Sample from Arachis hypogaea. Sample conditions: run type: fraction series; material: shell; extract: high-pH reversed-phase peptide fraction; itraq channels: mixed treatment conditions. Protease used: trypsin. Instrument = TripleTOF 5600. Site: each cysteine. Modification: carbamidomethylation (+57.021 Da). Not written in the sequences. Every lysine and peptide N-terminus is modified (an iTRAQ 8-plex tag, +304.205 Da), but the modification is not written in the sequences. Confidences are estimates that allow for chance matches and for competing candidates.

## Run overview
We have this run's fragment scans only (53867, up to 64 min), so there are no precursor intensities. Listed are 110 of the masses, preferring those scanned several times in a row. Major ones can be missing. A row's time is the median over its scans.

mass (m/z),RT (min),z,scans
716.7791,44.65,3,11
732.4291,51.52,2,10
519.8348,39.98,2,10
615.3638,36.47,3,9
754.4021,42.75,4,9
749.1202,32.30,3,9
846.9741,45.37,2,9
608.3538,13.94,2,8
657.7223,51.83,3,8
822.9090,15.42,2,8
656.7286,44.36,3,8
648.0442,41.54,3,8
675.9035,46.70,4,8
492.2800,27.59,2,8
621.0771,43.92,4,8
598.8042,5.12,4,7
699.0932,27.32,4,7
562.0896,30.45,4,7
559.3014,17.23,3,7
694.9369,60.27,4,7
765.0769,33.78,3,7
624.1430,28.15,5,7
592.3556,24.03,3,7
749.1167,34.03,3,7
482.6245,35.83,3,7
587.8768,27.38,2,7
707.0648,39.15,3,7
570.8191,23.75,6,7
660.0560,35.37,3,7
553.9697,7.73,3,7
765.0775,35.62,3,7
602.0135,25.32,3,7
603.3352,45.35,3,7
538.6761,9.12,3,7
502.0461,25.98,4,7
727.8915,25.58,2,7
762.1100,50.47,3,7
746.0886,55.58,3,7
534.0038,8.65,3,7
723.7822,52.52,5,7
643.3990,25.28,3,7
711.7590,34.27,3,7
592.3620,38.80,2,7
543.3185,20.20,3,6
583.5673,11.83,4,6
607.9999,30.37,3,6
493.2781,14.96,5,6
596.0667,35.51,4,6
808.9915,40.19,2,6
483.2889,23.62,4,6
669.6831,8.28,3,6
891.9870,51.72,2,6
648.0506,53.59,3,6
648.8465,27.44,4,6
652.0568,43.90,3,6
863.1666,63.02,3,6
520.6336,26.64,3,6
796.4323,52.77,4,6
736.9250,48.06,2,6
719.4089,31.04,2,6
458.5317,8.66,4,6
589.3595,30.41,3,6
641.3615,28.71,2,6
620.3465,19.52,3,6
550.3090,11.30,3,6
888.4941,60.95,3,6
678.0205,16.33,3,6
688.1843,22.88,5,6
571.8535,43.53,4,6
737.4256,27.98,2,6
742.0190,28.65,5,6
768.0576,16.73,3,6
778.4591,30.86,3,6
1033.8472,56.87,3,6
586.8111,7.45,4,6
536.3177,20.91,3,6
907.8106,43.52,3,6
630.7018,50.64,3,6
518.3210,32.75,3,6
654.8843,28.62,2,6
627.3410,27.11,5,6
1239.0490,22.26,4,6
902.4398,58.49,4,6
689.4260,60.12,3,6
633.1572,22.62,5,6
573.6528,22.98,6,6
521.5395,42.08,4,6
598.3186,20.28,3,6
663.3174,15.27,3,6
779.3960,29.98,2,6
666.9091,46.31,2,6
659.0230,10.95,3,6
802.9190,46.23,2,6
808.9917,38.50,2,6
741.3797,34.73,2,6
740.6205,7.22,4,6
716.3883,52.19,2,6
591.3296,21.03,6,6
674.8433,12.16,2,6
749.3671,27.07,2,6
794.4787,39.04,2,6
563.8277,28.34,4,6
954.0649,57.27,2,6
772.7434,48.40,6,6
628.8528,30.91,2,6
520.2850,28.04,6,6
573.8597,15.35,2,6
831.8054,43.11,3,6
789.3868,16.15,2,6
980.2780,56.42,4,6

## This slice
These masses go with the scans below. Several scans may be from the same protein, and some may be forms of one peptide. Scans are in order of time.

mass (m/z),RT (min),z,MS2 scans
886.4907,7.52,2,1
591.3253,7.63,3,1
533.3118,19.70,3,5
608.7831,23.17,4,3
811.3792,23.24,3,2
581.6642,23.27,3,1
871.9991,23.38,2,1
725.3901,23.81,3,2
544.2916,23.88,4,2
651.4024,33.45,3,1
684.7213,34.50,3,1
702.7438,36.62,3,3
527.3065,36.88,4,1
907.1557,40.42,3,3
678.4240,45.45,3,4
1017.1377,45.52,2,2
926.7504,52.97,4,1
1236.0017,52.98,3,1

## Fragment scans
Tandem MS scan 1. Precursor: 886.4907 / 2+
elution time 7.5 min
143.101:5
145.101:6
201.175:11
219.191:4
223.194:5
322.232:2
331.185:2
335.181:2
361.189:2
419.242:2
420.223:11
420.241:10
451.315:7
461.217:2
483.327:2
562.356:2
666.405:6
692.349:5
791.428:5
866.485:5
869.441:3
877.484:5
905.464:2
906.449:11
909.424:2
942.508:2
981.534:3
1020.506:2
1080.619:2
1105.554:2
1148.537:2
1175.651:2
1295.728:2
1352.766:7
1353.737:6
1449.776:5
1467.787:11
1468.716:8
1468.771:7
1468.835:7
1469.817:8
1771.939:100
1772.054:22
Ranked matches:
#1 N(+0.98)GNTVDLSSQK (confidence 99%)
Peak labels:
143.101:5 <?>
145.101:6 <?>
201.175:11 <?>
219.191:4 <?>
223.194:5 <?>
322.232:2 <?>
331.185:2 <?>
335.181:2 <?>
361.189:2 <?>
419.242:2 <?>
420.223:11 <?>
420.241:10 <b1+>
451.315:7 <y1+>
461.217:2 <?>
483.327:2 <?>
562.356:2 <y2-NH3+>
666.405:6 <y3+>
692.349:5 <b4+>
791.428:5 <b5+>
866.485:5 <?>
869.441:3 <?>
877.484:5 <precursor-H2O++>
905.464:2 <?>
906.449:11 <b6+>
909.424:2 <?>
942.508:2 <?>
981.534:3 <y6+>
1020.506:2 <?>
1080.619:2 <y7+>
1105.554:2 <?>
1148.537:2 <?>
1175.651:2 <?>
1295.728:2 <y9+>
1352.766:7 <?>
1353.737:6 <?>
1449.776:5 <?>
1467.787:11 <?>
1468.716:8 <?>
1468.771:7 <?>
1468.835:7 <?>
1469.817:8 <?>
1771.939:100 <?>
1772.054:22 <?>

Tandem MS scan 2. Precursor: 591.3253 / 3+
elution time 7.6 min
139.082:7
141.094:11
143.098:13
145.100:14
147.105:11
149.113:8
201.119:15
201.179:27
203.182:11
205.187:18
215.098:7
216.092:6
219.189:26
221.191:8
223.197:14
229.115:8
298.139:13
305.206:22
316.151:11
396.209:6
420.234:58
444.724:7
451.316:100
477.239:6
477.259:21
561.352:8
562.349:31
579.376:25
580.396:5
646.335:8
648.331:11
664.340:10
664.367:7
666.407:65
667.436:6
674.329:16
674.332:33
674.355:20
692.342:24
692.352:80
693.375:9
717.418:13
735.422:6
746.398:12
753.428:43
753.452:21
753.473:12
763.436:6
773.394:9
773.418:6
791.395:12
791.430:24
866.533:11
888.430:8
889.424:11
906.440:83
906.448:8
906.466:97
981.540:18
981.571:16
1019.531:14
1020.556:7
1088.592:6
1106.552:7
Same neutral mass as scan 1, in a different charge state and at about the same time. The peaks in common include scan 1's b1+, b4+, b5+, b6+, y1+, y3+ and y6+.
Ranked matches:
#1 N(+0.98)GNTVDLSSQK (confidence 99%)
Peak labels:
139.082:7 <?>
141.094:11 <?>
143.098:13 <?>
145.100:14 <?>
147.105:11 <?>
149.113:8 <?>
201.119:15 <?>
201.179:27 <?>
203.182:11 <?>
205.187:18 <?>
215.098:7 <?>
216.092:6 <?>
219.189:26 <?>
221.191:8 <?>
223.197:14 <?>
229.115:8 <?>
298.139:13 <internal TVD-H2O>
305.206:22 <?>
316.151:11 <internal TVD>
396.209:6 <?>
420.234:58 <b1+>
444.724:7 <?>
451.316:100 <y1+>
477.239:6 <?>
477.259:21 <b2+>
561.352:8 <?>
562.349:31 <y2-NH3+>
579.376:25 <y2+>
580.396:5 <?>
646.335:8 <?>
648.331:11 <?>
664.340:10 <?>
664.367:7 <?>
666.407:65 <y3+>
667.436:6 <?>
674.329:16 <?>
674.332:33 <b4-H2O+>
674.355:20 <?>
692.342:24 <?>
692.352:80 <b4+>
693.375:9 <?>
717.418:13 <?>
735.422:6 <y4-H2O+>
746.398:12 <?>
753.428:43 <?>
753.452:21 <y4+>
753.473:12 <?>
763.436:6 <?>
773.394:9 <?>
773.418:6 <b5-H2O+>
791.395:12 <?>
791.430:24 <b5+>
866.533:11 <y5+>
888.430:8 <b6-H2O+>
889.424:11 <b6-NH3+>
906.440:83 <?>
906.448:8 <b6+>
906.466:97 <?>
981.540:18 <y6+>
981.571:16 <?>
1019.531:14 <b7+>
1020.556:7 <?>
1088.592:6 <?>
1106.552:7 <b8+>

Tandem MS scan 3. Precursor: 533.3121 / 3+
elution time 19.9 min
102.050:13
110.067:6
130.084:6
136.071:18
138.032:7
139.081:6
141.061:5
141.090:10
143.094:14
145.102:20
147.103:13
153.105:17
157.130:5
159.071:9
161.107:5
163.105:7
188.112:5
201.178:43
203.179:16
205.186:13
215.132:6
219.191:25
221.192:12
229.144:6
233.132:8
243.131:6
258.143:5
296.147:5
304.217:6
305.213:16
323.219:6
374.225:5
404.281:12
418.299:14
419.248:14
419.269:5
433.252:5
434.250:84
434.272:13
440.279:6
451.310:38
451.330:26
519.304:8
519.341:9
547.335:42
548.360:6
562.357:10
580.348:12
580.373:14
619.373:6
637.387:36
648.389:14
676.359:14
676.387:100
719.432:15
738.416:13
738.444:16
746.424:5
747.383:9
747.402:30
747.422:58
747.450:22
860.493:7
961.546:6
Ranked matches:
#1 EIEAITGEK (confidence 99%)
Peak labels:
102.050:13 <?>
110.067:6 <?>
130.084:6 <?>
136.071:18 <?>
138.032:7 <?>
139.081:6 <?>
141.061:5 <?>
141.090:10 <?>
143.094:14 <?>
145.102:20 <?>
147.103:13 <?>
153.105:17 <?>
157.130:5 <?>
159.071:9 <?>
161.107:5 <?>
163.105:7 <?>
188.112:5 <?>
201.178:43 <?>
203.179:16 <?>
205.186:13 <?>
215.132:6 <?>
219.191:25 <?>
221.192:12 <?>
229.144:6 <?>
233.132:8 <?>
243.131:6 <internal IE>
258.143:5 <?>
296.147:5 <?>
304.217:6 <?>
305.213:16 <tag ion>
323.219:6 <?>
374.225:5 <?>
404.281:12 <?>
418.299:14 <?>
419.248:14 <?>
419.269:5 <?>
433.252:5 <?>
434.250:84 <b1+>
434.272:13 <?>
440.279:6 <?>
451.310:38 <y1+>
451.330:26 <?>
519.304:8 <?>
519.341:9 <a2+>
547.335:42 <b2+>
548.360:6 <?>
562.357:10 <y2-H2O+>
580.348:12 <y2+>
580.373:14 <?>
619.373:6 <y3-H2O+>
637.387:36 <y3+>
648.389:14 <a3+>
676.359:14 <?>
676.387:100 <b3+>
719.432:15 <?>
738.416:13 <y4+>
738.444:16 <?>
746.424:5 <?>
747.383:9 <?>
747.402:30 <?>
747.422:58 <b4+>
747.450:22 <?>
860.493:7 <b5+>
961.546:6 <b6+>

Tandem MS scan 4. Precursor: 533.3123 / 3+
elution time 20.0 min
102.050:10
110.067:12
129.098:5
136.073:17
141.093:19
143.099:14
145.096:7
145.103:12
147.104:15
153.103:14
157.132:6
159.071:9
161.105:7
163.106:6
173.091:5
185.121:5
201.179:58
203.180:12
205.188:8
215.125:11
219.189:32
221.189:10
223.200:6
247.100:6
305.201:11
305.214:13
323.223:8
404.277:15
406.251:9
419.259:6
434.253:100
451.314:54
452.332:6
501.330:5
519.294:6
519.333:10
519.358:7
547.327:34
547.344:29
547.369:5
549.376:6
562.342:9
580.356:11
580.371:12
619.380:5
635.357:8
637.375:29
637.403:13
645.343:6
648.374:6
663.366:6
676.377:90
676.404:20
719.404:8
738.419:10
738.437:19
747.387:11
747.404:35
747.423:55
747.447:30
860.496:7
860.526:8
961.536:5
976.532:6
The same precursor as scan 3 and at about the same time. The peaks in common include that scan's b2+, b3+, b4+, b5+, b6+, y1+, y2+ and y3+.
Ranked matches:
#1 EIEAITGEK (confidence 99%)
Peak labels:
102.050:10 <?>
110.067:12 <?>
129.098:5 <?>
136.073:17 <?>
141.093:19 <?>
143.099:14 <?>
145.096:7 <?>
145.103:12 <?>
147.104:15 <?>
153.103:14 <?>
157.132:6 <?>
159.071:9 <?>
161.105:7 <?>
163.106:6 <?>
173.091:5 <?>
185.121:5 <?>
201.179:58 <?>
203.180:12 <?>
205.188:8 <?>
215.125:11 <?>
219.189:32 <?>
221.189:10 <?>
223.200:6 <?>
247.100:6 <?>
305.201:11 <?>
305.214:13 <?>
323.223:8 <?>
404.277:15 <?>
406.251:9 <a1+>
419.259:6 <?>
434.253:100 <b1+>
451.314:54 <y1+>
452.332:6 <?>
501.330:5 <?>
519.294:6 <?>
519.333:10 <a2+>
519.358:7 <?>
547.327:34 <?>
547.344:29 <b2+>
547.369:5 <?>
549.376:6 <?>
562.342:9 <y2-H2O+>
580.356:11 <y2+>
580.371:12 <?>
619.380:5 <?>
635.357:8 <?>
637.375:29 <y3+>
637.403:13 <?>
645.343:6 <?>
648.374:6 <a3+>
663.366:6 <?>
676.377:90 <b3+>
676.404:20 <?>
719.404:8 <?>
738.419:10 <?>
738.437:19 <y4+>
747.387:11 <?>
747.404:35 <?>
747.423:55 <b4+>
747.447:30 <?>
860.496:7 <b5+>
860.526:8 <?>
961.536:5 <b6+>
976.532:6 <?>

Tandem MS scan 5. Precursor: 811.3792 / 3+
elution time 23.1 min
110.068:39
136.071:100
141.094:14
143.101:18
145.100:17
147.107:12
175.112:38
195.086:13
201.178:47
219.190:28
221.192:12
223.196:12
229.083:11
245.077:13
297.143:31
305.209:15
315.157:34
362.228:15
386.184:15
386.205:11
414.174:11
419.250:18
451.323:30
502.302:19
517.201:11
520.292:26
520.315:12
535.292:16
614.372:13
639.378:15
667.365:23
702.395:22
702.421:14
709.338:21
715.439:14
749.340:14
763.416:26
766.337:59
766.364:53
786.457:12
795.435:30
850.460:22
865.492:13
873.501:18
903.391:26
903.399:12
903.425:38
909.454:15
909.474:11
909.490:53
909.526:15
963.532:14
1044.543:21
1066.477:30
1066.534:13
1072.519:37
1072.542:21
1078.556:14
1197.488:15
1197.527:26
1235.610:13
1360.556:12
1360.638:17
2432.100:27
Ranked matches:
#1 GGTFQNYYMYHGGTNFDR (confidence 99%)
Peak labels:
110.068:39 <?>
136.071:100 <?>
141.094:14 <?>
143.101:18 <?>
145.100:17 <?>
147.107:12 <?>
175.112:38 <?>
195.086:13 <?>
201.178:47 <?>
219.190:28 <?>
221.192:12 <?>
223.196:12 <?>
229.083:11 <?>
245.077:13 <?>
297.143:31 <?>
305.209:15 <?>
315.157:34 <?>
362.228:15 <b1+>
386.184:15 <?>
386.205:11 <?>
414.174:11 <?>
419.250:18 <b2+>
451.323:30 <?>
502.302:19 <b3-H2O+>
517.201:11 <?>
520.292:26 <?>
520.315:12 <?>
535.292:16 <?>
614.372:13 <?>
639.378:15 <a4+>
667.365:23 <b4+>
702.395:22 <?>
702.421:14 <?>
709.338:21 <y6+>
715.439:14 <?>
749.340:14 <?>
763.416:26 <?>
766.337:59 <y7+>
766.364:53 <?>
786.457:12 <?>
795.435:30 <b5+>
850.460:22 <?>
865.492:13 <?>
873.501:18 <?>
903.391:26 <?>
903.399:12 <y8+>
903.425:38 <?>
909.454:15 <?>
909.474:11 <b6+>
909.490:53 <?>
909.526:15 <?>
963.532:14 <?>
1044.543:21 <a7+>
1066.477:30 <y9+>
1066.534:13 <?>
1072.519:37 <?>
1072.542:21 <b7+>
1078.556:14 <?>
1197.488:15 <?>
1197.527:26 <y10+>
1235.610:13 <b8+>
1360.556:12 <y11+>
1360.638:17 <?>
2432.100:27 <precursor+>

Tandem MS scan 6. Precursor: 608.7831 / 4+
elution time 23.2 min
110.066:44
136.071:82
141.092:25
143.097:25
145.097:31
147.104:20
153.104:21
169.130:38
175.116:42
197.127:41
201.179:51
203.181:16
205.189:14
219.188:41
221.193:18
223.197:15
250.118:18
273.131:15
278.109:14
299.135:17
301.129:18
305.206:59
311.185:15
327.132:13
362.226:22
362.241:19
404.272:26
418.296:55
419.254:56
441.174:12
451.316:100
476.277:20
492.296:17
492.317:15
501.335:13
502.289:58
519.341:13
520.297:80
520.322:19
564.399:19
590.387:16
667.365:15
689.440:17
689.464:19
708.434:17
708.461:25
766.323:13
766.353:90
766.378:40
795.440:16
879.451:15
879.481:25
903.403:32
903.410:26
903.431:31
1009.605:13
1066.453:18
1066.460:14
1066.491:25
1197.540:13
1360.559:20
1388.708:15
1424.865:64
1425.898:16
The same neutral mass as scan 5, at another charge and at about the same time. Recurring here: that scan's b1+, b2+, b4+, b5+, y7+, y8+, y9+ and y11+.
Ranked matches:
#1 GGTFQNYYMYHGGTNFDR (confidence 99%)
Peak labels:
110.066:44 <?>
136.071:82 <?>
141.092:25 <?>
143.097:25 <?>
145.097:31 <?>
147.104:20 <?>
153.104:21 <?>
169.130:38 <?>
175.116:42 <y1+>
197.127:41 <?>
201.179:51 <?>
203.181:16 <?>
205.189:14 <?>
219.188:41 <?>
221.193:18 <?>
223.197:15 <?>
250.118:18 <?>
273.131:15 <?>
278.109:14 <?>
299.135:17 <?>
301.129:18 <?>
305.206:59 <?>
311.185:15 <?>
327.132:13 <?>
362.226:22 <b1+>
362.241:19 <?>
404.272:26 <?>
418.296:55 <?>
419.254:56 <b2+>
441.174:12 <internal NYY>
451.316:100 <?>
476.277:20 <?>
492.296:17 <?>
492.317:15 <a3+>
501.335:13 <?>
502.289:58 <b3-H2O+>
519.341:13 <?>
520.297:80 <b3+>
520.322:19 <?>
564.399:19 <?>
590.387:16 <?>
667.365:15 <b4+>
689.440:17 <?>
689.464:19 <?>
708.434:17 <?>
708.461:25 <?>
766.323:13 <?>
766.353:90 <y7+>
766.378:40 <?>
795.440:16 <b5+>
879.451:15 <?>
879.481:25 <?>
903.403:32 <?>
903.410:26 <y8+>
903.431:31 <?>
1009.605:13 <?>
1066.453:18 <?>
1066.460:14 <y9+>
1066.491:25 <?>
1197.540:13 <?>
1360.559:20 <y11+>
1388.708:15 <?>
1424.865:64 <?>
1425.898:16 <?>

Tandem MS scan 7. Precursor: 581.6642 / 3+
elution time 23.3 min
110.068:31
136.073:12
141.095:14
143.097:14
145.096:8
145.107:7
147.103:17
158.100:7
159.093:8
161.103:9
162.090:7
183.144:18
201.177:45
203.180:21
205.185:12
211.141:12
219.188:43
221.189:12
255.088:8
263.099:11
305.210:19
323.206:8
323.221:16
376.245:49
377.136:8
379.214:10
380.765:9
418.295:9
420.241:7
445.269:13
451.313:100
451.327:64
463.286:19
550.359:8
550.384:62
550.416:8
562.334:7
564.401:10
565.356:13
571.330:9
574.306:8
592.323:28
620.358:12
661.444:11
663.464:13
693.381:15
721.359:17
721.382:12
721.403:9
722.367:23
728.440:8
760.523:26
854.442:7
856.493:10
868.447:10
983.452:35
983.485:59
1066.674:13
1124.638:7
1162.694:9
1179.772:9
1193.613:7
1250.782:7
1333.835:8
Ranked matches:
#1 ASEEFDPLVK (confidence 99%)
Peak labels:
110.068:31 <?>
136.073:12 <?>
141.095:14 <?>
143.097:14 <?>
145.096:8 <?>
145.107:7 <?>
147.103:17 <?>
158.100:7 <?>
159.093:8 <?>
161.103:9 <?>
162.090:7 <?>
183.144:18 <?>
201.177:45 <?>
203.180:21 <?>
205.185:12 <?>
211.141:12 <?>
219.188:43 <?>
221.189:12 <?>
255.088:8 <?>
263.099:11 <?>
305.210:19 <tag ion>
323.206:8 <?>
323.221:16 <?>
376.245:49 <b1+>
377.136:8 <?>
379.214:10 <?>
380.765:9 <y4++>
418.295:9 <?>
420.241:7 <?>
445.269:13 <b2-H2O+>
451.313:100 <y1+>
451.327:64 <?>
463.286:19 <b2+>
550.359:8 <?>
550.384:62 <y2+>
550.416:8 <?>
562.334:7 <?>
564.401:10 <?>
565.356:13 <?>
571.330:9 <?>
574.306:8 <b3-H2O+>
592.323:28 <b3+>
620.358:12 <?>
661.444:11 <?>
663.464:13 <y3+>
693.381:15 <?>
721.359:17 <b4+>
721.382:12 <?>
721.403:9 <?>
722.367:23 <?>
728.440:8 <?>
760.523:26 <y4+>
854.442:7 <?>
856.493:10 <?>
868.447:10 <b5+>
983.452:35 <b6+>
983.485:59 <?>
1066.674:13 <?>
1124.638:7 <?>
1162.694:9 <?>
1179.772:9 <?>
1193.613:7 <b8+>
1250.782:7 <?>
1333.835:8 <?>

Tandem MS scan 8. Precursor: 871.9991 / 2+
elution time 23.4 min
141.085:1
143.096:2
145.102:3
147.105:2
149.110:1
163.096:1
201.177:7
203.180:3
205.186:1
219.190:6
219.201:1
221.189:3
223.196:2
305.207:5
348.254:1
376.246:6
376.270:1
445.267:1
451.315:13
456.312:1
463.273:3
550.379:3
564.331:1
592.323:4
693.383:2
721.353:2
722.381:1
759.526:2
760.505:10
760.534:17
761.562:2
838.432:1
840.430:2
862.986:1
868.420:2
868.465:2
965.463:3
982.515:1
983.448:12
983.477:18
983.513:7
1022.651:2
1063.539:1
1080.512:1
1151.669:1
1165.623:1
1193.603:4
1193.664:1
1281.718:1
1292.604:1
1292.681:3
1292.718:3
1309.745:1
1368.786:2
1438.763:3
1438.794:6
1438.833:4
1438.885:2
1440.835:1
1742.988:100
Same neutral mass as scan 7, in a different charge state and at about the same time. The peaks in common include scan 7's b1+, b3+, b4+, b6+, b8+, y1+, y2+ and y4+.
Ranked matches:
#1 ASEEFDPLVK (confidence 99%)
Peak labels:
141.085:1 <?>
143.096:2 <?>
145.102:3 <?>
147.105:2 <?>
149.110:1 <?>
163.096:1 <?>
201.177:7 <?>
203.180:3 <?>
205.186:1 <?>
219.190:6 <?>
219.201:1 <?>
221.189:3 <?>
223.196:2 <?>
305.207:5 <?>
348.254:1 <a1+>
376.246:6 <b1+>
376.270:1 <?>
445.267:1 <b2-H2O+>
451.315:13 <y1+>
456.312:1 <?>
463.273:3 <b2+>
550.379:3 <y2+>
564.331:1 <a3+>
592.323:4 <b3+>
693.383:2 <?>
721.353:2 <b4+>
722.381:1 <?>
759.526:2 <?>
760.505:10 <?>
760.534:17 <y4+>
761.562:2 <?>
838.432:1 <?>
840.430:2 <a5+>
862.986:1 <precursor-H2O++>
868.420:2 <b5+>
868.465:2 <?>
965.463:3 <b6-H2O+>
982.515:1 <?>
983.448:12 <b6+>
983.477:18 <?>
983.513:7 <?>
1022.651:2 <?>
1063.539:1 <?>
1080.512:1 <b7+>
1151.669:1 <y7+>
1165.623:1 <?>
1193.603:4 <b8+>
1193.664:1 <?>
1281.718:1 <?>
1292.604:1 <?>
1292.681:3 <b9+>
1292.718:3 <?>
1309.745:1 <?>
1368.786:2 <?>
1438.763:3 <?>
1438.794:6 <?>
1438.833:4 <?>
1438.885:2 <?>
1440.835:1 <?>
1742.988:100 <?>

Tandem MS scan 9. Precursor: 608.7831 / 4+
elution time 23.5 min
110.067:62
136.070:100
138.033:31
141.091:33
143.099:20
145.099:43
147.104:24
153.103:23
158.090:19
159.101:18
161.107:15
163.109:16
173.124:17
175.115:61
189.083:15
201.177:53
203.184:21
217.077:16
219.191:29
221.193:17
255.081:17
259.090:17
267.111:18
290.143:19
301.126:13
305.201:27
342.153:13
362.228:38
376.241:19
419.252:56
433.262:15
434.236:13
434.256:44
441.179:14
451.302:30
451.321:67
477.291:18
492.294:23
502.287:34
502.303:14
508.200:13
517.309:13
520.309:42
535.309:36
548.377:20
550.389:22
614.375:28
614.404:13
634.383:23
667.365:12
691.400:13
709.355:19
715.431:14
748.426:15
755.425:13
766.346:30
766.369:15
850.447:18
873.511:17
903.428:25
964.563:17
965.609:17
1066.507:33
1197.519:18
Same precursor as scan 6 and at about the same time. The peaks in common include scan 6's b1+, b2+, b3+, b4+, y1+ and y7+.
Ranked matches:
#1 GGTFQNYYMYHGGTNFDR (confidence 90%)
Peak labels:
110.067:62 <?>
136.070:100 <?>
138.033:31 <?>
141.091:33 <?>
143.099:20 <?>
145.099:43 <?>
147.104:24 <?>
153.103:23 <?>
158.090:19 <y1-NH3+>
159.101:18 <?>
161.107:15 <?>
163.109:16 <?>
173.124:17 <?>
175.115:61 <y1+>
189.083:15 <?>
201.177:53 <?>
203.184:21 <?>
217.077:16 <?>
219.191:29 <?>
221.193:17 <?>
255.081:17 <?>
259.090:17 <?>
267.111:18 <?>
290.143:19 <y2+>
301.126:13 <?>
305.201:27 <?>
342.153:13 <?>
362.228:38 <b1+>
376.241:19 <?>
419.252:56 <b2+>
433.262:15 <?>
434.236:13 <?>
434.256:44 <?>
441.179:14 <?>
451.302:30 <?>
451.321:67 <?>
477.291:18 <?>
492.294:23 <?>
502.287:34 <b3-H2O+>
502.303:14 <?>
508.200:13 <?>
517.309:13 <?>
520.309:42 <b3+>
535.309:36 <?>
548.377:20 <?>
550.389:22 <?>
614.375:28 <?>
614.404:13 <?>
634.383:23 <?>
667.365:12 <b4+>
691.400:13 <?>
709.355:19 <?>
715.431:14 <?>
748.426:15 <?>
755.425:13 <?>
766.346:30 <y7+>
766.369:15 <?>
850.447:18 <?>
873.511:17 <?>
903.428:25 <?>
964.563:17 <?>
965.609:17 <?>
1066.507:33 <?>
1197.519:18 <y10+>

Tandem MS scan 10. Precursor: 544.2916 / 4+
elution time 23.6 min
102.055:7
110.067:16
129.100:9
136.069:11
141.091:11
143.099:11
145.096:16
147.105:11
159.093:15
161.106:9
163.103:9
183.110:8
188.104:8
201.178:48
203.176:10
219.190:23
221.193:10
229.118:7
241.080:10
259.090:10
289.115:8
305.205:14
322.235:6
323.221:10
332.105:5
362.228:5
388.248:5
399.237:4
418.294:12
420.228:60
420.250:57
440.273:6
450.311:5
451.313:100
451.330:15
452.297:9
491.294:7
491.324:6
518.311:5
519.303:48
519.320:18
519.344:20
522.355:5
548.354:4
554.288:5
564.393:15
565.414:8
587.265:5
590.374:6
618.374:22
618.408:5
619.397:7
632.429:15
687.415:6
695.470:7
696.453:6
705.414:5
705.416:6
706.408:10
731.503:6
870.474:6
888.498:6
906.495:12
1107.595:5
Ranked matches:
#1 DVVSSNLSDEEMLK (confidence 90%)
Peak labels:
102.055:7 <imm(E)>
110.067:16 <?>
129.100:9 <?>
136.069:11 <?>
141.091:11 <?>
143.099:11 <?>
145.096:16 <?>
147.105:11 <?>
159.093:15 <?>
161.106:9 <?>
163.103:9 <?>
183.110:8 <?>
188.104:8 <?>
201.178:48 <?>
203.176:10 <?>
219.190:23 <?>
221.193:10 <?>
229.118:7 <?>
241.080:10 <?>
259.090:10 <?>
289.115:8 <internal SSN>
305.205:14 <?>
322.235:6 <?>
323.221:10 <?>
332.105:5 <internal SDE>
362.228:5 <?>
388.248:5 <?>
399.237:4 <?>
418.294:12 <?>
420.228:60 <?>
420.250:57 <?>
440.273:6 <?>
450.311:5 <?>
451.313:100 <y1+>
451.330:15 <?>
452.297:9 <?>
491.294:7 <?>
491.324:6 <?>
518.311:5 <?>
519.303:48 <b2+>
519.320:18 <?>
519.344:20 <?>
522.355:5 <?>
548.354:4 <?>
554.288:5 <?>
564.393:15 <y2+>
565.414:8 <?>
587.265:5 <?>
590.374:6 <a3+>
618.374:22 <b3+>
618.408:5 <?>
619.397:7 <?>
632.429:15 <?>
687.415:6 <?>
695.470:7 <?>
696.453:6 <?>
705.414:5 <b4+>
705.416:6 <?>
706.408:10 <?>
731.503:6 <?>
870.474:6 <?>
888.498:6 <?>
906.495:12 <b6+>
1107.595:5 <?>

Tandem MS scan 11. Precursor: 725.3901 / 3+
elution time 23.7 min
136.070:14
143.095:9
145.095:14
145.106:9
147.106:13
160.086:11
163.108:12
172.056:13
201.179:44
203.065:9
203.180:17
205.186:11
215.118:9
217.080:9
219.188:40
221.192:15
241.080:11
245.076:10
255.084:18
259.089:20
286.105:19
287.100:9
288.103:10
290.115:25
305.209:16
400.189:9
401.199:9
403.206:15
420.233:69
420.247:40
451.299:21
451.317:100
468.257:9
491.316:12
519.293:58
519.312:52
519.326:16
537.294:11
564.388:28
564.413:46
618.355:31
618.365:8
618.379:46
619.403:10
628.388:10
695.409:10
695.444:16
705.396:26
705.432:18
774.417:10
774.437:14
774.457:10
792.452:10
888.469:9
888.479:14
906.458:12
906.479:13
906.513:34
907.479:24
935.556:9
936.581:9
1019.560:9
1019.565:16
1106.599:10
The same neutral mass as scan 10, in a different charge state and at about the same time. Shared peaks include that scan's b2+, b3+, b6+ and y1+.
Ranked matches:
#1 DVVSSNLSDEEMLK (confidence 99%)
Peak labels:
136.070:14 <?>
143.095:9 <?>
145.095:14 <?>
145.106:9 <?>
147.106:13 <?>
160.086:11 <?>
163.108:12 <?>
172.056:13 <?>
201.179:44 <?>
203.065:9 <?>
203.180:17 <?>
205.186:11 <?>
215.118:9 <?>
217.080:9 <?>
219.188:40 <?>
221.192:15 <?>
241.080:11 <?>
245.076:10 <?>
255.084:18 <?>
259.089:20 <?>
286.105:19 <?>
287.100:9 <?>
288.103:10 <?>
290.115:25 <?>
305.209:16 <?>
400.189:9 <?>
401.199:9 <?>
403.206:15 <?>
420.233:69 <b1+>
420.247:40 <?>
451.299:21 <?>
451.317:100 <y1+>
468.257:9 <y5-H2O++>
491.316:12 <a2+>
519.293:58 <?>
519.312:52 <b2+>
519.326:16 <?>
537.294:11 <?>
564.388:28 <?>
564.413:46 <y2+>
618.355:31 <?>
618.365:8 <?>
618.379:46 <b3+>
619.403:10 <?>
628.388:10 <?>
695.409:10 <?>
695.444:16 <y3+>
705.396:26 <b4+>
705.432:18 <?>
774.417:10 <?>
774.437:14 <b5-H2O+>
774.457:10 <?>
792.452:10 <b5+>
888.469:9 <b6-H2O+>
888.479:14 <?>
906.458:12 <?>
906.479:13 <b6+>
906.513:34 <?>
907.479:24 <?>
935.556:9 <?>
936.581:9 <?>
1019.560:9 <?>
1019.565:16 <b7+>
1106.599:10 <b8+>

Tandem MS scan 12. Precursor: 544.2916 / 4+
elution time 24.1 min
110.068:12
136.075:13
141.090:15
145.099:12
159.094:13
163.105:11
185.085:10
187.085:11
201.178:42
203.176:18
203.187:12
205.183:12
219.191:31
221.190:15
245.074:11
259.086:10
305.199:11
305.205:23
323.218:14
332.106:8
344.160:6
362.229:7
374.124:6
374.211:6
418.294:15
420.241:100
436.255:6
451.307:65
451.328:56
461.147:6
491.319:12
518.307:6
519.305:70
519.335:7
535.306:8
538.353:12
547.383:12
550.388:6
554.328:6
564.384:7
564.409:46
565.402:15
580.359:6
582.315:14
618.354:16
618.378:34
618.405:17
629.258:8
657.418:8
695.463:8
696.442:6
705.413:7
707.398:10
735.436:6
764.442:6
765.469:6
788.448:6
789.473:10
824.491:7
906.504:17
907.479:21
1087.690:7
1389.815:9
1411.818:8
Same precursor as scan 10 and at about the same time. The peaks in common include that scan's b2+, b3+ and b4+.
Ranked matches:
#1 DVVSSNLSDEEMLK (confidence 90%)
Peak labels:
110.068:12 <?>
136.075:13 <?>
141.090:15 <?>
145.099:12 <?>
159.094:13 <?>
163.105:11 <?>
185.085:10 <?>
187.085:11 <?>
201.178:42 <?>
203.176:18 <?>
203.187:12 <?>
205.183:12 <?>
219.191:31 <?>
221.190:15 <?>
245.074:11 <?>
259.086:10 <?>
305.199:11 <?>
305.205:23 <?>
323.218:14 <?>
332.106:8 <?>
344.160:6 <?>
362.229:7 <?>
374.124:6 <internal DEE>
374.211:6 <?>
418.294:15 <?>
420.241:100 <b1+>
436.255:6 <?>
451.307:65 <?>
451.328:56 <?>
461.147:6 <?>
491.319:12 <a2+>
518.307:6 <?>
519.305:70 <b2+>
519.335:7 <?>
535.306:8 <?>
538.353:12 <?>
547.383:12 <y2-NH3+>
550.388:6 <?>
554.328:6 <?>
564.384:7 <?>
564.409:46 <y2+>
565.402:15 <?>
580.359:6 <?>
582.315:14 <?>
618.354:16 <?>
618.378:34 <b3+>
618.405:17 <?>
629.258:8 <?>
657.418:8 <?>
695.463:8 <?>
696.442:6 <?>
705.413:7 <b4+>
707.398:10 <?>
735.436:6 <?>
764.442:6 <?>
765.469:6 <?>
788.448:6 <?>
789.473:10 <?>
824.491:7 <y4+>
906.504:17 <?>
907.479:21 <?>
1087.690:7 <?>
1389.815:9 <?>
1411.818:8 <?>

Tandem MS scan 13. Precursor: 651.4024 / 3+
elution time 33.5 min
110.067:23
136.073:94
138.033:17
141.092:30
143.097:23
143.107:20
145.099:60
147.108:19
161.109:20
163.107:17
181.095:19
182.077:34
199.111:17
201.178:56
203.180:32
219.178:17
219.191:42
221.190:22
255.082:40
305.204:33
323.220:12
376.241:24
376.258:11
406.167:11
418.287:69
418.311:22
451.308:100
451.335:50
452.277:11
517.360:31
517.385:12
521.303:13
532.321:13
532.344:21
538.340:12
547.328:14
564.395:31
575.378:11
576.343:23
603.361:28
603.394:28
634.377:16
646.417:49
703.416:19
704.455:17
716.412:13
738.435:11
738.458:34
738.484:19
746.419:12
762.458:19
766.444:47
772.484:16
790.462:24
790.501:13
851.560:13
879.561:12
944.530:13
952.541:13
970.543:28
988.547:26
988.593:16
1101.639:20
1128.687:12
Ranked matches:
#1 IVEGSPTLISSLK (confidence 99%)
Peak labels:
110.067:23 <?>
136.073:94 <?>
138.033:17 <?>
141.092:30 <?>
143.097:23 <?>
143.107:20 <?>
145.099:60 <?>
147.108:19 <?>
161.109:20 <?>
163.107:17 <?>
181.095:19 <?>
182.077:34 <?>
199.111:17 <?>
201.178:56 <?>
203.180:32 <?>
219.178:17 <?>
219.191:42 <?>
221.190:22 <?>
255.082:40 <?>
305.204:33 <?>
323.220:12 <?>
376.241:24 <?>
376.258:11 <?>
406.167:11 <?>
418.287:69 <b1+>
418.311:22 <?>
451.308:100 <y1+>
451.335:50 <?>
452.277:11 <?>
517.360:31 <b2+>
517.385:12 <?>
521.303:13 <?>
532.321:13 <?>
532.344:21 <?>
538.340:12 <?>
547.328:14 <?>
564.395:31 <y2+>
575.378:11 <?>
576.343:23 <?>
603.361:28 <?>
603.394:28 <?>
634.377:16 <?>
646.417:49 <b3+>
703.416:19 <b4+>
704.455:17 <?>
716.412:13 <?>
738.435:11 <?>
738.458:34 <y4+>
738.484:19 <?>
746.419:12 <?>
762.458:19 <a5+>
766.444:47 <?>
772.484:16 <?>
790.462:24 <b5+>
790.501:13 <?>
851.560:13 <y5+>
879.561:12 <?>
944.530:13 <?>
952.541:13 <?>
970.543:28 <b7-H2O+>
988.547:26 <b7+>
988.593:16 <?>
1101.639:20 <b8+>
1128.687:12 <?>

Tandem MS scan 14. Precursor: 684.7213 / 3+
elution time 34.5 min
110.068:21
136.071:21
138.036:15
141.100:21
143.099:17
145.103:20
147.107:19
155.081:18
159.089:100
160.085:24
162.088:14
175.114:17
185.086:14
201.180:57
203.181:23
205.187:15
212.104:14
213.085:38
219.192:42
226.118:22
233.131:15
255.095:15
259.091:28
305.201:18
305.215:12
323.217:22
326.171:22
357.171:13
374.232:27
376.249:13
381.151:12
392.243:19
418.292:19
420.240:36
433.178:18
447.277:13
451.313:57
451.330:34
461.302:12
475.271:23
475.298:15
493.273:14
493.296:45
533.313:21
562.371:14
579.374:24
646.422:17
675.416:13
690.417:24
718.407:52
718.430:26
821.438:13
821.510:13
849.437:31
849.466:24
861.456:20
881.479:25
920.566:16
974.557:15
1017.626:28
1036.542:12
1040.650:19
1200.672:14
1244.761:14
Ranked matches:
#1 STPQMWPDLIQK (confidence 99%)
Peak labels:
110.068:21 <?>
136.071:21 <?>
138.036:15 <?>
141.100:21 <?>
143.099:17 <?>
145.103:20 <?>
147.107:19 <?>
155.081:18 <?>
159.089:100 <?>
160.085:24 <?>
162.088:14 <?>
175.114:17 <?>
185.086:14 <?>
201.180:57 <?>
203.181:23 <?>
205.187:15 <?>
212.104:14 <?>
213.085:38 <?>
219.192:42 <?>
226.118:22 <?>
233.131:15 <?>
255.095:15 <?>
259.091:28 <?>
305.201:18 <?>
305.215:12 <?>
323.217:22 <?>
326.171:22 <?>
357.171:13 <?>
374.232:27 <?>
376.249:13 <?>
381.151:12 <?>
392.243:19 <b1+>
418.292:19 <?>
420.240:36 <?>
433.178:18 <?>
447.277:13 <?>
451.313:57 <y1+>
451.330:34 <?>
461.302:12 <?>
475.271:23 <?>
475.298:15 <?>
493.273:14 <?>
493.296:45 <b2+>
533.313:21 <?>
562.371:14 <?>
579.374:24 <y2+>
646.422:17 <?>
675.416:13 <?>
690.417:24 <?>
718.407:52 <b4+>
718.430:26 <?>
821.438:13 <?>
821.510:13 <?>
849.437:31 <b5+>
849.466:24 <?>
861.456:20 <?>
881.479:25 <?>
920.566:16 <y5+>
974.557:15 <?>
1017.626:28 <y6+>
1036.542:12 <?>
1040.650:19 <?>
1200.672:14 <?>
1244.761:14 <?>

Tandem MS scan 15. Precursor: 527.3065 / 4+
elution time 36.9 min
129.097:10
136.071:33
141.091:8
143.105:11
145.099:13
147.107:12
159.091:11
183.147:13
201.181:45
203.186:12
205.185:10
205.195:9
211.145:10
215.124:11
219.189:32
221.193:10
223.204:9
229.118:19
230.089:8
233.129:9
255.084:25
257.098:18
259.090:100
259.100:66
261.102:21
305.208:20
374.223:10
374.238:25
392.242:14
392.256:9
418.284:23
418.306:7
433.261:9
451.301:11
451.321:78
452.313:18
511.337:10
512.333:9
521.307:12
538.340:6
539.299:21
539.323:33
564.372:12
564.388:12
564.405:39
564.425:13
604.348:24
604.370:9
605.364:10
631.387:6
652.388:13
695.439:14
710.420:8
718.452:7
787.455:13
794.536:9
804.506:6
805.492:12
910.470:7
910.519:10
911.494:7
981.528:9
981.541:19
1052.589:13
Ranked matches:
#1 SFLGSNAAYVEVLK (confidence 90%)
Peak labels:
129.097:10 <?>
136.071:33 <?>
141.091:8 <?>
143.105:11 <?>
145.099:13 <?>
147.107:12 <?>
159.091:11 <?>
183.147:13 <?>
201.181:45 <?>
203.186:12 <?>
205.185:10 <?>
205.195:9 <?>
211.145:10 <?>
215.124:11 <?>
219.189:32 <?>
221.193:10 <?>
223.204:9 <?>
229.118:19 <?>
230.089:8 <?>
233.129:9 <?>
255.084:25 <?>
257.098:18 <?>
259.090:100 <?>
259.100:66 <?>
261.102:21 <?>
305.208:20 <?>
374.223:10 <?>
374.238:25 <?>
392.242:14 <b1+>
392.256:9 <?>
418.284:23 <?>
418.306:7 <?>
433.261:9 <?>
451.301:11 <?>
451.321:78 <y1+>
452.313:18 <?>
511.337:10 <?>
512.333:9 <?>
521.307:12 <b2-H2O+>
538.340:6 <?>
539.299:21 <?>
539.323:33 <b2+>
564.372:12 <?>
564.388:12 <?>
564.405:39 <y2+>
564.425:13 <?>
604.348:24 <?>
604.370:9 <?>
605.364:10 <?>
631.387:6 <?>
652.388:13 <b3+>
695.439:14 <?>
710.420:8 <?>
718.452:7 <?>
787.455:13 <?>
794.536:9 <?>
804.506:6 <?>
805.492:12 <?>
910.470:7 <?>
910.519:10 <?>
911.494:7 <?>
981.528:9 <b7+>
981.541:19 <?>
1052.589:13 <?>

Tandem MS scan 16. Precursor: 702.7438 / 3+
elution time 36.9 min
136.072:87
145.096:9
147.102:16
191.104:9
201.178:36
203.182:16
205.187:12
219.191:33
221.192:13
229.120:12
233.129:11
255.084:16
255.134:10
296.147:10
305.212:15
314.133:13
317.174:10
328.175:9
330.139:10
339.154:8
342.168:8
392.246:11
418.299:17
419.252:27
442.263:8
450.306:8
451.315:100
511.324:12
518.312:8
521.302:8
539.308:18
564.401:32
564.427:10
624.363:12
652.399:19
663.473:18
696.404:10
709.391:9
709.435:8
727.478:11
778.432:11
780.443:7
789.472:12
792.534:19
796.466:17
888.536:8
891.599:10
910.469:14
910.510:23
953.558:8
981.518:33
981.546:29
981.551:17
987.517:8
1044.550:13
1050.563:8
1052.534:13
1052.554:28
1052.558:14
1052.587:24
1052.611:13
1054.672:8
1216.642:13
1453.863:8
Same neutral mass as scan 15, at another charge and at about the same time. Shared peaks include scan 15's b1+, b3+, b7+, y1+ and y2+.
Ranked matches:
#1 SFLGSNAAYVEVLK (confidence 99%)
Peak labels:
136.072:87 <?>
145.096:9 <?>
147.102:16 <?>
191.104:9 <?>
201.178:36 <?>
203.182:16 <?>
205.187:12 <?>
219.191:33 <?>
221.192:13 <?>
229.120:12 <?>
233.129:11 <?>
255.084:16 <?>
255.134:10 <?>
296.147:10 <?>
305.212:15 <tag ion>
314.133:13 <?>
317.174:10 <?>
328.175:9 <?>
330.139:10 <internal GSNA>
339.154:8 <?>
342.168:8 <?>
392.246:11 <b1+>
418.299:17 <?>
419.252:27 <?>
442.263:8 <?>
450.306:8 <?>
451.315:100 <y1+>
511.324:12 <a2+>
518.312:8 <?>
521.302:8 <b2-H2O+>
539.308:18 <b2+>
564.401:32 <y2+>
564.427:10 <?>
624.363:12 <?>
652.399:19 <b3+>
663.473:18 <y3+>
696.404:10 <?>
709.391:9 <?>
709.435:8 <?>
727.478:11 <?>
778.432:11 <b5-H2O+>
780.443:7 <?>
789.472:12 <?>
792.534:19 <?>
796.466:17 <b5+>
888.536:8 <?>
891.599:10 <y5+>
910.469:14 <?>
910.510:23 <b6+>
953.558:8 <?>
981.518:33 <b7+>
981.546:29 <?>
981.551:17 <?>
987.517:8 <?>
1044.550:13 <?>
1050.563:8 <?>
1052.534:13 <?>
1052.554:28 <?>
1052.558:14 <b8+>
1052.587:24 <?>
1052.611:13 <?>
1054.672:8 <?>
1216.642:13 <?>
1453.863:8 <?>

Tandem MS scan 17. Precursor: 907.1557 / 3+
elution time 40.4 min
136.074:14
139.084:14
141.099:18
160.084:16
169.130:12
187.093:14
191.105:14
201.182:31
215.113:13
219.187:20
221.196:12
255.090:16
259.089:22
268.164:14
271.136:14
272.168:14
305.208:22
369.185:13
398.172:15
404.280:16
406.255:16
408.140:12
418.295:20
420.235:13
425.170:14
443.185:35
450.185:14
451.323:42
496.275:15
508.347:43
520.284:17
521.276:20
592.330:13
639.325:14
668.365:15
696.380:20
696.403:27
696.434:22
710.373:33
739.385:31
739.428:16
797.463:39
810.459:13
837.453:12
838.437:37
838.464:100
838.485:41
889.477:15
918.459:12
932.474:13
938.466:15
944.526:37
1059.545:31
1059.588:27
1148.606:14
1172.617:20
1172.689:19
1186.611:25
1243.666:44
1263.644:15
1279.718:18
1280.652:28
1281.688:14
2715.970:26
Ranked matches:
#1 TN(+0.98)FAVPSGSNPVAIDFTGMGK (confidence 95%)
Peak labels:
136.074:14 <?>
139.084:14 <?>
141.099:18 <?>
160.084:16 <?>
169.130:12 <?>
187.093:14 <?>
191.105:14 <?>
201.182:31 <?>
215.113:13 <?>
219.187:20 <?>
221.196:12 <?>
255.090:16 <?>
259.089:22 <?>
268.164:14 <internal AVP>
271.136:14 <?>
272.168:14 <?>
305.208:22 <?>
369.185:13 <?>
398.172:15 <?>
404.280:16 <?>
406.255:16 <b1+>
408.140:12 <?>
418.295:20 <?>
420.235:13 <?>
425.170:14 <?>
443.185:35 <?>
450.185:14 <?>
451.323:42 <y1+>
496.275:15 <internal PVAID>
508.347:43 <y2+>
520.284:17 <?>
521.276:20 <y7-H2O++>
592.330:13 <?>
639.325:14 <?>
668.365:15 <b3+>
696.380:20 <?>
696.403:27 <y4+>
696.434:22 <?>
710.373:33 <?>
739.385:31 <b4+>
739.428:16 <?>
797.463:39 <y5+>
810.459:13 <?>
837.453:12 <?>
838.437:37 <?>
838.464:100 <b5+>
838.485:41 <?>
889.477:15 <?>
918.459:12 <?>
932.474:13 <y16-H2O++>
938.466:15 <?>
944.526:37 <y6+>
1059.545:31 <y7+>
1059.588:27 <?>
1148.606:14 <b9-H2O+>
1172.617:20 <y8+>
1172.689:19 <?>
1186.611:25 <?>
1243.666:44 <y9+>
1263.644:15 <?>
1279.718:18 <?>
1280.652:28 <b10+>
1281.688:14 <?>
2715.970:26 <?>

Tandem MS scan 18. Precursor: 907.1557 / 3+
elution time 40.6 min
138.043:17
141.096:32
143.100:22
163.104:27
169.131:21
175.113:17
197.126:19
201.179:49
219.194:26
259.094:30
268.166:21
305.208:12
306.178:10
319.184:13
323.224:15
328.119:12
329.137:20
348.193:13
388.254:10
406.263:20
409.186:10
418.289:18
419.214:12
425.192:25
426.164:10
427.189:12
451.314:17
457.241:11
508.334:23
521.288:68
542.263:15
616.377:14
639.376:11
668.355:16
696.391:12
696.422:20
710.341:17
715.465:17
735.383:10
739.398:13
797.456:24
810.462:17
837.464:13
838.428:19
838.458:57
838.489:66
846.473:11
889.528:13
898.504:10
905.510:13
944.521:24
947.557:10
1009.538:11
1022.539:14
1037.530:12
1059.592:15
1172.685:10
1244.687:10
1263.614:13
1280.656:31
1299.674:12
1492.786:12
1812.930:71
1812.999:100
The same precursor as scan 17 and at about the same time. Shared peaks include that scan's b3+, b4+, b5+, b10+, y1+, y4+, y5+ and y6+.
Ranked matches:
#1 TN(+0.98)FAVPSGSNPVAIDFTGMGK (confidence 99%)
Peak labels:
138.043:17 <?>
141.096:32 <?>
143.100:22 <?>
163.104:27 <?>
169.131:21 <?>
175.113:17 <?>
197.126:19 <?>
201.179:49 <?>
219.194:26 <?>
259.094:30 <?>
268.166:21 <internal AVP>
305.208:12 <?>
306.178:10 <?>
319.184:13 <?>
323.224:15 <?>
328.119:12 <?>
329.137:20 <?>
348.193:13 <?>
388.254:10 <?>
406.263:20 <b1+>
409.186:10 <?>
418.289:18 <?>
419.214:12 <?>
425.192:25 <?>
426.164:10 <?>
427.189:12 <?>
451.314:17 <y1+>
457.241:11 <?>
508.334:23 <y2+>
521.288:68 <b2+>
542.263:15 <?>
616.377:14 <?>
639.376:11 <y3+>
668.355:16 <b3+>
696.391:12 <y4+>
696.422:20 <?>
710.341:17 <?>
715.465:17 <?>
735.383:10 <?>
739.398:13 <b4+>
797.456:24 <y5+>
810.462:17 <a5+>
837.464:13 <?>
838.428:19 <?>
838.458:57 <b5+>
838.489:66 <?>
846.473:11 <?>
889.528:13 <?>
898.504:10 <?>
905.510:13 <?>
944.521:24 <y6+>
947.557:10 <?>
1009.538:11 <?>
1022.539:14 <b7+>
1037.530:12 <?>
1059.592:15 <?>
1172.685:10 <?>
1244.687:10 <?>
1263.614:13 <b10-NH3+>
1280.656:31 <b10+>
1299.674:12 <?>
1492.786:12 <?>
1812.930:71 <?>
1812.999:100 <?>

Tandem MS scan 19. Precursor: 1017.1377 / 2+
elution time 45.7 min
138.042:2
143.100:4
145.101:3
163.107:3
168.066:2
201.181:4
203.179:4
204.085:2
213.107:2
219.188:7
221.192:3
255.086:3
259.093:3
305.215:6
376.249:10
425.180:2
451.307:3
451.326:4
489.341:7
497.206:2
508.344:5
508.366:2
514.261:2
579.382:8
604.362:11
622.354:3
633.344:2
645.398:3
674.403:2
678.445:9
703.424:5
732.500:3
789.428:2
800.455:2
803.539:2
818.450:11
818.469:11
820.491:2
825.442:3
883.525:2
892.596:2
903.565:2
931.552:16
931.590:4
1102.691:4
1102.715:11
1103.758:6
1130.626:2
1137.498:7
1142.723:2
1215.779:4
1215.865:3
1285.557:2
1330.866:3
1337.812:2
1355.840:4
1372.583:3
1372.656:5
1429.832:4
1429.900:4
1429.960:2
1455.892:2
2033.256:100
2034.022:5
Ranked matches:
#1 ALDVDIPITLVAGK (confidence 99%)
Peak labels:
138.042:2 <?>
143.100:4 <?>
145.101:3 <?>
163.107:3 <?>
168.066:2 <?>
201.181:4 <?>
203.179:4 <?>
204.085:2 <?>
213.107:2 <?>
219.188:7 <?>
221.192:3 <?>
255.086:3 <?>
259.093:3 <?>
305.215:6 <tag ion>
376.249:10 <b1+>
425.180:2 <?>
451.307:3 <?>
451.326:4 <y1+>
489.341:7 <b2+>
497.206:2 <?>
508.344:5 <y2+>
508.366:2 <?>
514.261:2 <?>
579.382:8 <y3+>
604.362:11 <b3+>
622.354:3 <?>
633.344:2 <?>
645.398:3 <?>
674.403:2 <?>
678.445:9 <y4+>
703.424:5 <b4+>
732.500:3 <?>
789.428:2 <?>
800.455:2 <b5-H2O+>
803.539:2 <?>
818.450:11 <b5+>
818.469:11 <?>
820.491:2 <y13-H2O++>
825.442:3 <?>
883.525:2 <?>
892.596:2 <?>
903.565:2 <?>
931.552:16 <b6+>
931.590:4 <?>
1102.691:4 <?>
1102.715:11 <y8+>
1103.758:6 <?>
1130.626:2 <?>
1137.498:7 <?>
1142.723:2 <?>
1215.779:4 <y9+>
1215.865:3 <?>
1285.557:2 <?>
1330.866:3 <?>
1337.812:2 <b10-H2O+>
1355.840:4 <?>
1372.583:3 <?>
1372.656:5 <?>
1429.832:4 <?>
1429.900:4 <y11+>
1429.960:2 <?>
1455.892:2 <?>
2033.256:100 <precursor+>
2034.022:5 <?>

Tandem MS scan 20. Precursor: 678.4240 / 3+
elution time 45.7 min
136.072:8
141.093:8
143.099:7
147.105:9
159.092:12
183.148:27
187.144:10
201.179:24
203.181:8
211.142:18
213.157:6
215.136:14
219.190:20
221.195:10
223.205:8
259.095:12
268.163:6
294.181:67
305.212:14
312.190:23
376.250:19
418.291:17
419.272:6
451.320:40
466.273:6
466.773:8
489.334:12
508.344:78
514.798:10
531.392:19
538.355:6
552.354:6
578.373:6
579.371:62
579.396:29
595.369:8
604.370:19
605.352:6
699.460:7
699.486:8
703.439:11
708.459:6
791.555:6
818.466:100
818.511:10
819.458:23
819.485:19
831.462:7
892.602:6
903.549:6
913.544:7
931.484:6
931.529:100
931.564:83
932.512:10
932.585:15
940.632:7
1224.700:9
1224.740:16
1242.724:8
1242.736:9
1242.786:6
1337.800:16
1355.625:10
Same neutral mass as scan 19, in a different charge state and at about the same time. The peaks in common include scan 19's b1+, b2+, b3+, b4+, b5+, y1+, y2+ and y3+.
Ranked matches:
#1 ALDVDIPITLVAGK (confidence 99%)
Peak labels:
136.072:8 <?>
141.093:8 <?>
143.099:7 <?>
147.105:9 <?>
159.092:12 <?>
183.148:27 <?>
187.144:10 <?>
201.179:24 <?>
203.181:8 <?>
211.142:18 <?>
213.157:6 <?>
215.136:14 <?>
219.190:20 <?>
221.195:10 <?>
223.205:8 <?>
259.095:12 <?>
268.163:6 <?>
294.181:67 <internal PIT-H2O>
305.212:14 <tag ion>
312.190:23 <internal PIT>
376.250:19 <b1+>
418.291:17 <?>
419.272:6 <?>
451.320:40 <y1+>
466.273:6 <?>
466.773:8 <?>
489.334:12 <b2+>
508.344:78 <y2+>
514.798:10 <?>
531.392:19 <?>
538.355:6 <?>
552.354:6 <?>
578.373:6 <?>
579.371:62 <y3+>
579.396:29 <?>
595.369:8 <?>
604.370:19 <b3+>
605.352:6 <?>
699.460:7 <?>
699.486:8 <?>
703.439:11 <b4+>
708.459:6 <?>
791.555:6 <?>
818.466:100 <b5+>
818.511:10 <?>
819.458:23 <?>
819.485:19 <?>
831.462:7 <?>
892.602:6 <?>
903.549:6 <a6+>
913.544:7 <b6-H2O+>
931.484:6 <?>
931.529:100 <b6+>
931.564:83 <?>
932.512:10 <?>
932.585:15 <?>
940.632:7 <?>
1224.700:9 <b9-H2O+>
1224.740:16 <?>
1242.724:8 <b9+>
1242.736:9 <?>
1242.786:6 <?>
1337.800:16 <b10-H2O+>
1355.625:10 <?>

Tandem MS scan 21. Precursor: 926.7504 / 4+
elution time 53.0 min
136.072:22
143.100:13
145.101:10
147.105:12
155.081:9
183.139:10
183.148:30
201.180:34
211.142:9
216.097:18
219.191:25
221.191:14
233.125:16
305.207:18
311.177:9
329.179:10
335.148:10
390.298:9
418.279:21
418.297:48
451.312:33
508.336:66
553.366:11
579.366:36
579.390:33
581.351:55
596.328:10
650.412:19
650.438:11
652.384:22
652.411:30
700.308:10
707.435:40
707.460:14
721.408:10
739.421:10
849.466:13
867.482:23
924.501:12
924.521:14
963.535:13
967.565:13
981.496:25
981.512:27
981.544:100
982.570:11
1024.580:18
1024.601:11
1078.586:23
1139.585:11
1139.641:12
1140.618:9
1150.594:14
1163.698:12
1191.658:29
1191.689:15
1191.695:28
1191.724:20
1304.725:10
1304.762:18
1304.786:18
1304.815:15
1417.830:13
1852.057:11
Ranked matches:
#1 LYASQGGPIILSQIENEYGNIDGPYGAAGK (confidence 99%)
Peak labels:
136.072:22 <imm(Y)>
143.100:13 <?>
145.101:10 <?>
147.105:12 <?>
155.081:9 <internal GP>
183.139:10 <?>
183.148:30 <internal PI-CO>
201.180:34 <?>
211.142:9 <internal PI>
216.097:18 <internal SQ>
219.191:25 <?>
221.191:14 <?>
233.125:16 <?>
305.207:18 <?>
311.177:9 <?>
329.179:10 <internal LSQ>
335.148:10 <?>
390.298:9 <a1+>
418.279:21 <?>
418.297:48 <b1+>
451.312:33 <y1+>
508.336:66 <y2+>
553.366:11 <a2+>
579.366:36 <y3+>
579.390:33 <?>
581.351:55 <b2+>
596.328:10 <?>
650.412:19 <y4+>
650.438:11 <?>
652.384:22 <b3+>
652.411:30 <?>
700.308:10 <?>
707.435:40 <y5+>
707.460:14 <?>
721.408:10 <b4-H2O+>
739.421:10 <b4+>
849.466:13 <b5-H2O+>
867.482:23 <b5+>
924.501:12 <b6+>
924.521:14 <?>
963.535:13 <b7-H2O+>
967.565:13 <y7+>
981.496:25 <?>
981.512:27 <?>
981.544:100 <b7+>
982.570:11 <?>
1024.580:18 <y8+>
1024.601:11 <?>
1078.586:23 <b8+>
1139.585:11 <y9+>
1139.641:12 <?>
1140.618:9 <?>
1150.594:14 <?>
1163.698:12 <?>
1191.658:29 <b9+>
1191.689:15 <?>
1191.695:28 <?>
1191.724:20 <?>
1304.725:10 <?>
1304.762:18 <b10+>
1304.786:18 <?>
1304.815:15 <?>
1417.830:13 <b11+>
1852.057:11 <?>

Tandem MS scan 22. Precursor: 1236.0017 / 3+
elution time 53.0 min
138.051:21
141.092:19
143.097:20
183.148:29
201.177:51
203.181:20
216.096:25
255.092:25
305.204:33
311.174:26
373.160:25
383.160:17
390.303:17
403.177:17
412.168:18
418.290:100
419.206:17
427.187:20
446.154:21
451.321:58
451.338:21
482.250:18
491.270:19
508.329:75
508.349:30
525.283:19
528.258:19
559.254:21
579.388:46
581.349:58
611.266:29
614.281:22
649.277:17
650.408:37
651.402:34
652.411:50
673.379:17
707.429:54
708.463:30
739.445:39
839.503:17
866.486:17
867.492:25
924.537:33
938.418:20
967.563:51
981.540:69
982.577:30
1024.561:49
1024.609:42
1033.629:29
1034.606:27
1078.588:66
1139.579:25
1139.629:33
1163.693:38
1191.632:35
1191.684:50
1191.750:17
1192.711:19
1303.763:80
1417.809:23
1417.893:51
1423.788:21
Ranked matches:
#1 LYASQGGPIILSQIENEYGNIDGPYGAAGK via the M+2 peak (confidence 70%)
#2 LYASQGGPIILSQIEN(+0.98)EYGNIDGPYGAAGK via the M+1 peak (confidence 10%)
#3 LYASQGGPIILSQIENEYGN(+0.98)IDGPYGAAGK via the M+1 peak (confidence 10%)
Peak labels for the first candidate:
138.051:21 <?>
141.092:19 <?>
143.097:20 <?>
183.148:29 <?>
201.177:51 <?>
203.181:20 <?>
216.096:25 <?>
255.092:25 <?>
305.204:33 <?>
311.174:26 <?>
373.160:25 <?>
383.160:17 <?>
390.303:17 <a1+>
403.177:17 <?>
412.168:18 <?>
418.290:100 <b1+>
419.206:17 <?>
427.187:20 <?>
446.154:21 <?>
451.321:58 <y1+>
451.338:21 <?>
482.250:18 <?>
491.270:19 <?>
508.329:75 <?>
508.349:30 <y2+>
525.283:19 <?>
528.258:19 <?>
559.254:21 <?>
579.388:46 <?>
581.349:58 <b2+>
611.266:29 <?>
614.281:22 <?>
649.277:17 <?>
650.408:37 <y4+>
651.402:34 <?>
652.411:50 <?>
673.379:17 <?>
707.429:54 <y5+>
708.463:30 <?>
739.445:39 <?>
839.503:17 <?>
866.486:17 <?>
867.492:25 <b5+>
924.537:33 <?>
938.418:20 <?>
967.563:51 <y7+>
981.540:69 <b7+>
982.577:30 <?>
1024.561:49 <y8+>
1024.609:42 <?>
1033.629:29 <?>
1034.606:27 <?>
1078.588:66 <b8+>
1139.579:25 <y9+>
1139.629:33 <?>
1163.693:38 <?>
1191.632:35 <?>
1191.684:50 <b9+>
1191.750:17 <?>
1192.711:19 <?>
1303.763:80 <?>
1417.809:23 <b11+>
1417.893:51 <?>
1423.788:21 <?>

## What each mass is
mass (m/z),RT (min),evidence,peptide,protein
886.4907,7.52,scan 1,N(+0.98)GNTVDLSSQK,Beta-galactosidase (A0A445BVV8)
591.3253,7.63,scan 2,N(+0.98)GNTVDLSSQK,Beta-galactosidase (A0A445BVV8)
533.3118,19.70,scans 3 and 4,EIEAITGEK,Galactokinase (A0A445AWB8)
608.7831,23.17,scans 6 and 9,GGTFQNYYMYHGGTNFDR,Beta-galactosidase (A0A445BVV8)
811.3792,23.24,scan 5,GGTFQNYYMYHGGTNFDR,Beta-galactosidase (A0A445BVV8)
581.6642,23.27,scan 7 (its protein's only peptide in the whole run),ASEEFDPLVK,PDZ domain-containing protein (A0A444ZX67) (rests on one peptide)
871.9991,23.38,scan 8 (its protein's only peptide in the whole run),ASEEFDPLVK,PDZ domain-containing protein (A0A444ZX67) (rests on one peptide)
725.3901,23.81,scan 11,DVVSSNLSDEEMLK,Galactokinase (A0A445AWB8)
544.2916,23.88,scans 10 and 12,DVVSSNLSDEEMLK,Galactokinase (A0A445AWB8)
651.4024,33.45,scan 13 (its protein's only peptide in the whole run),IVEGSPTLISSLK,Endoplasmic reticulum oxidoreductin (A0A445CVE9) (rests on one peptide)
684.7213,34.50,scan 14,STPQMWPDLIQK,a variant or close relative of Beta-galactosidase (A0A445BVV8)
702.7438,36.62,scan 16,SFLGSNAAYVEVLK,Galactokinase (A0A445AWB8)
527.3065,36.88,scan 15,SFLGSNAAYVEVLK,Galactokinase (A0A445AWB8)
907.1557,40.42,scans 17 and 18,TN(+0.98)FAVPSGSNPVAIDFTGMGK,Beta-galactosidase (A0A445BVV8)
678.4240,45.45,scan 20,ALDVDIPITLVAGK,Beta-galactosidase (A0A445BVV8) (or a close relative)
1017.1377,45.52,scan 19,ALDVDIPITLVAGK,Beta-galactosidase (A0A445BVV8) (or a close relative)
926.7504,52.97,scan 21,LYASQGGPIILSQIENEYGNIDGPYGAAGK,Beta-galactosidase (A0A445BVV8)
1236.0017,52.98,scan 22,LYASQGGPIILSQIENEYGNIDGPYGAAGK via the M+2 peak (uncertain),Beta-galactosidase (A0A445BVV8)

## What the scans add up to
- Scans 1, 2, 5, 6, 9, 14, 17, 18, 19, 20, 21 and 22: 6 peptides of Beta-galactosidase (Ahy_A08g039298, A0A445BVV8) or of its close relatives.
- Scans 3, 4, 10, 11, 12, 15 and 16: 3 peptides of Galactokinase (Ahy_B01g055503, A0A445AWB8). These scans cover residues 331-339, 342-355 and 381-394 of its 497 residues.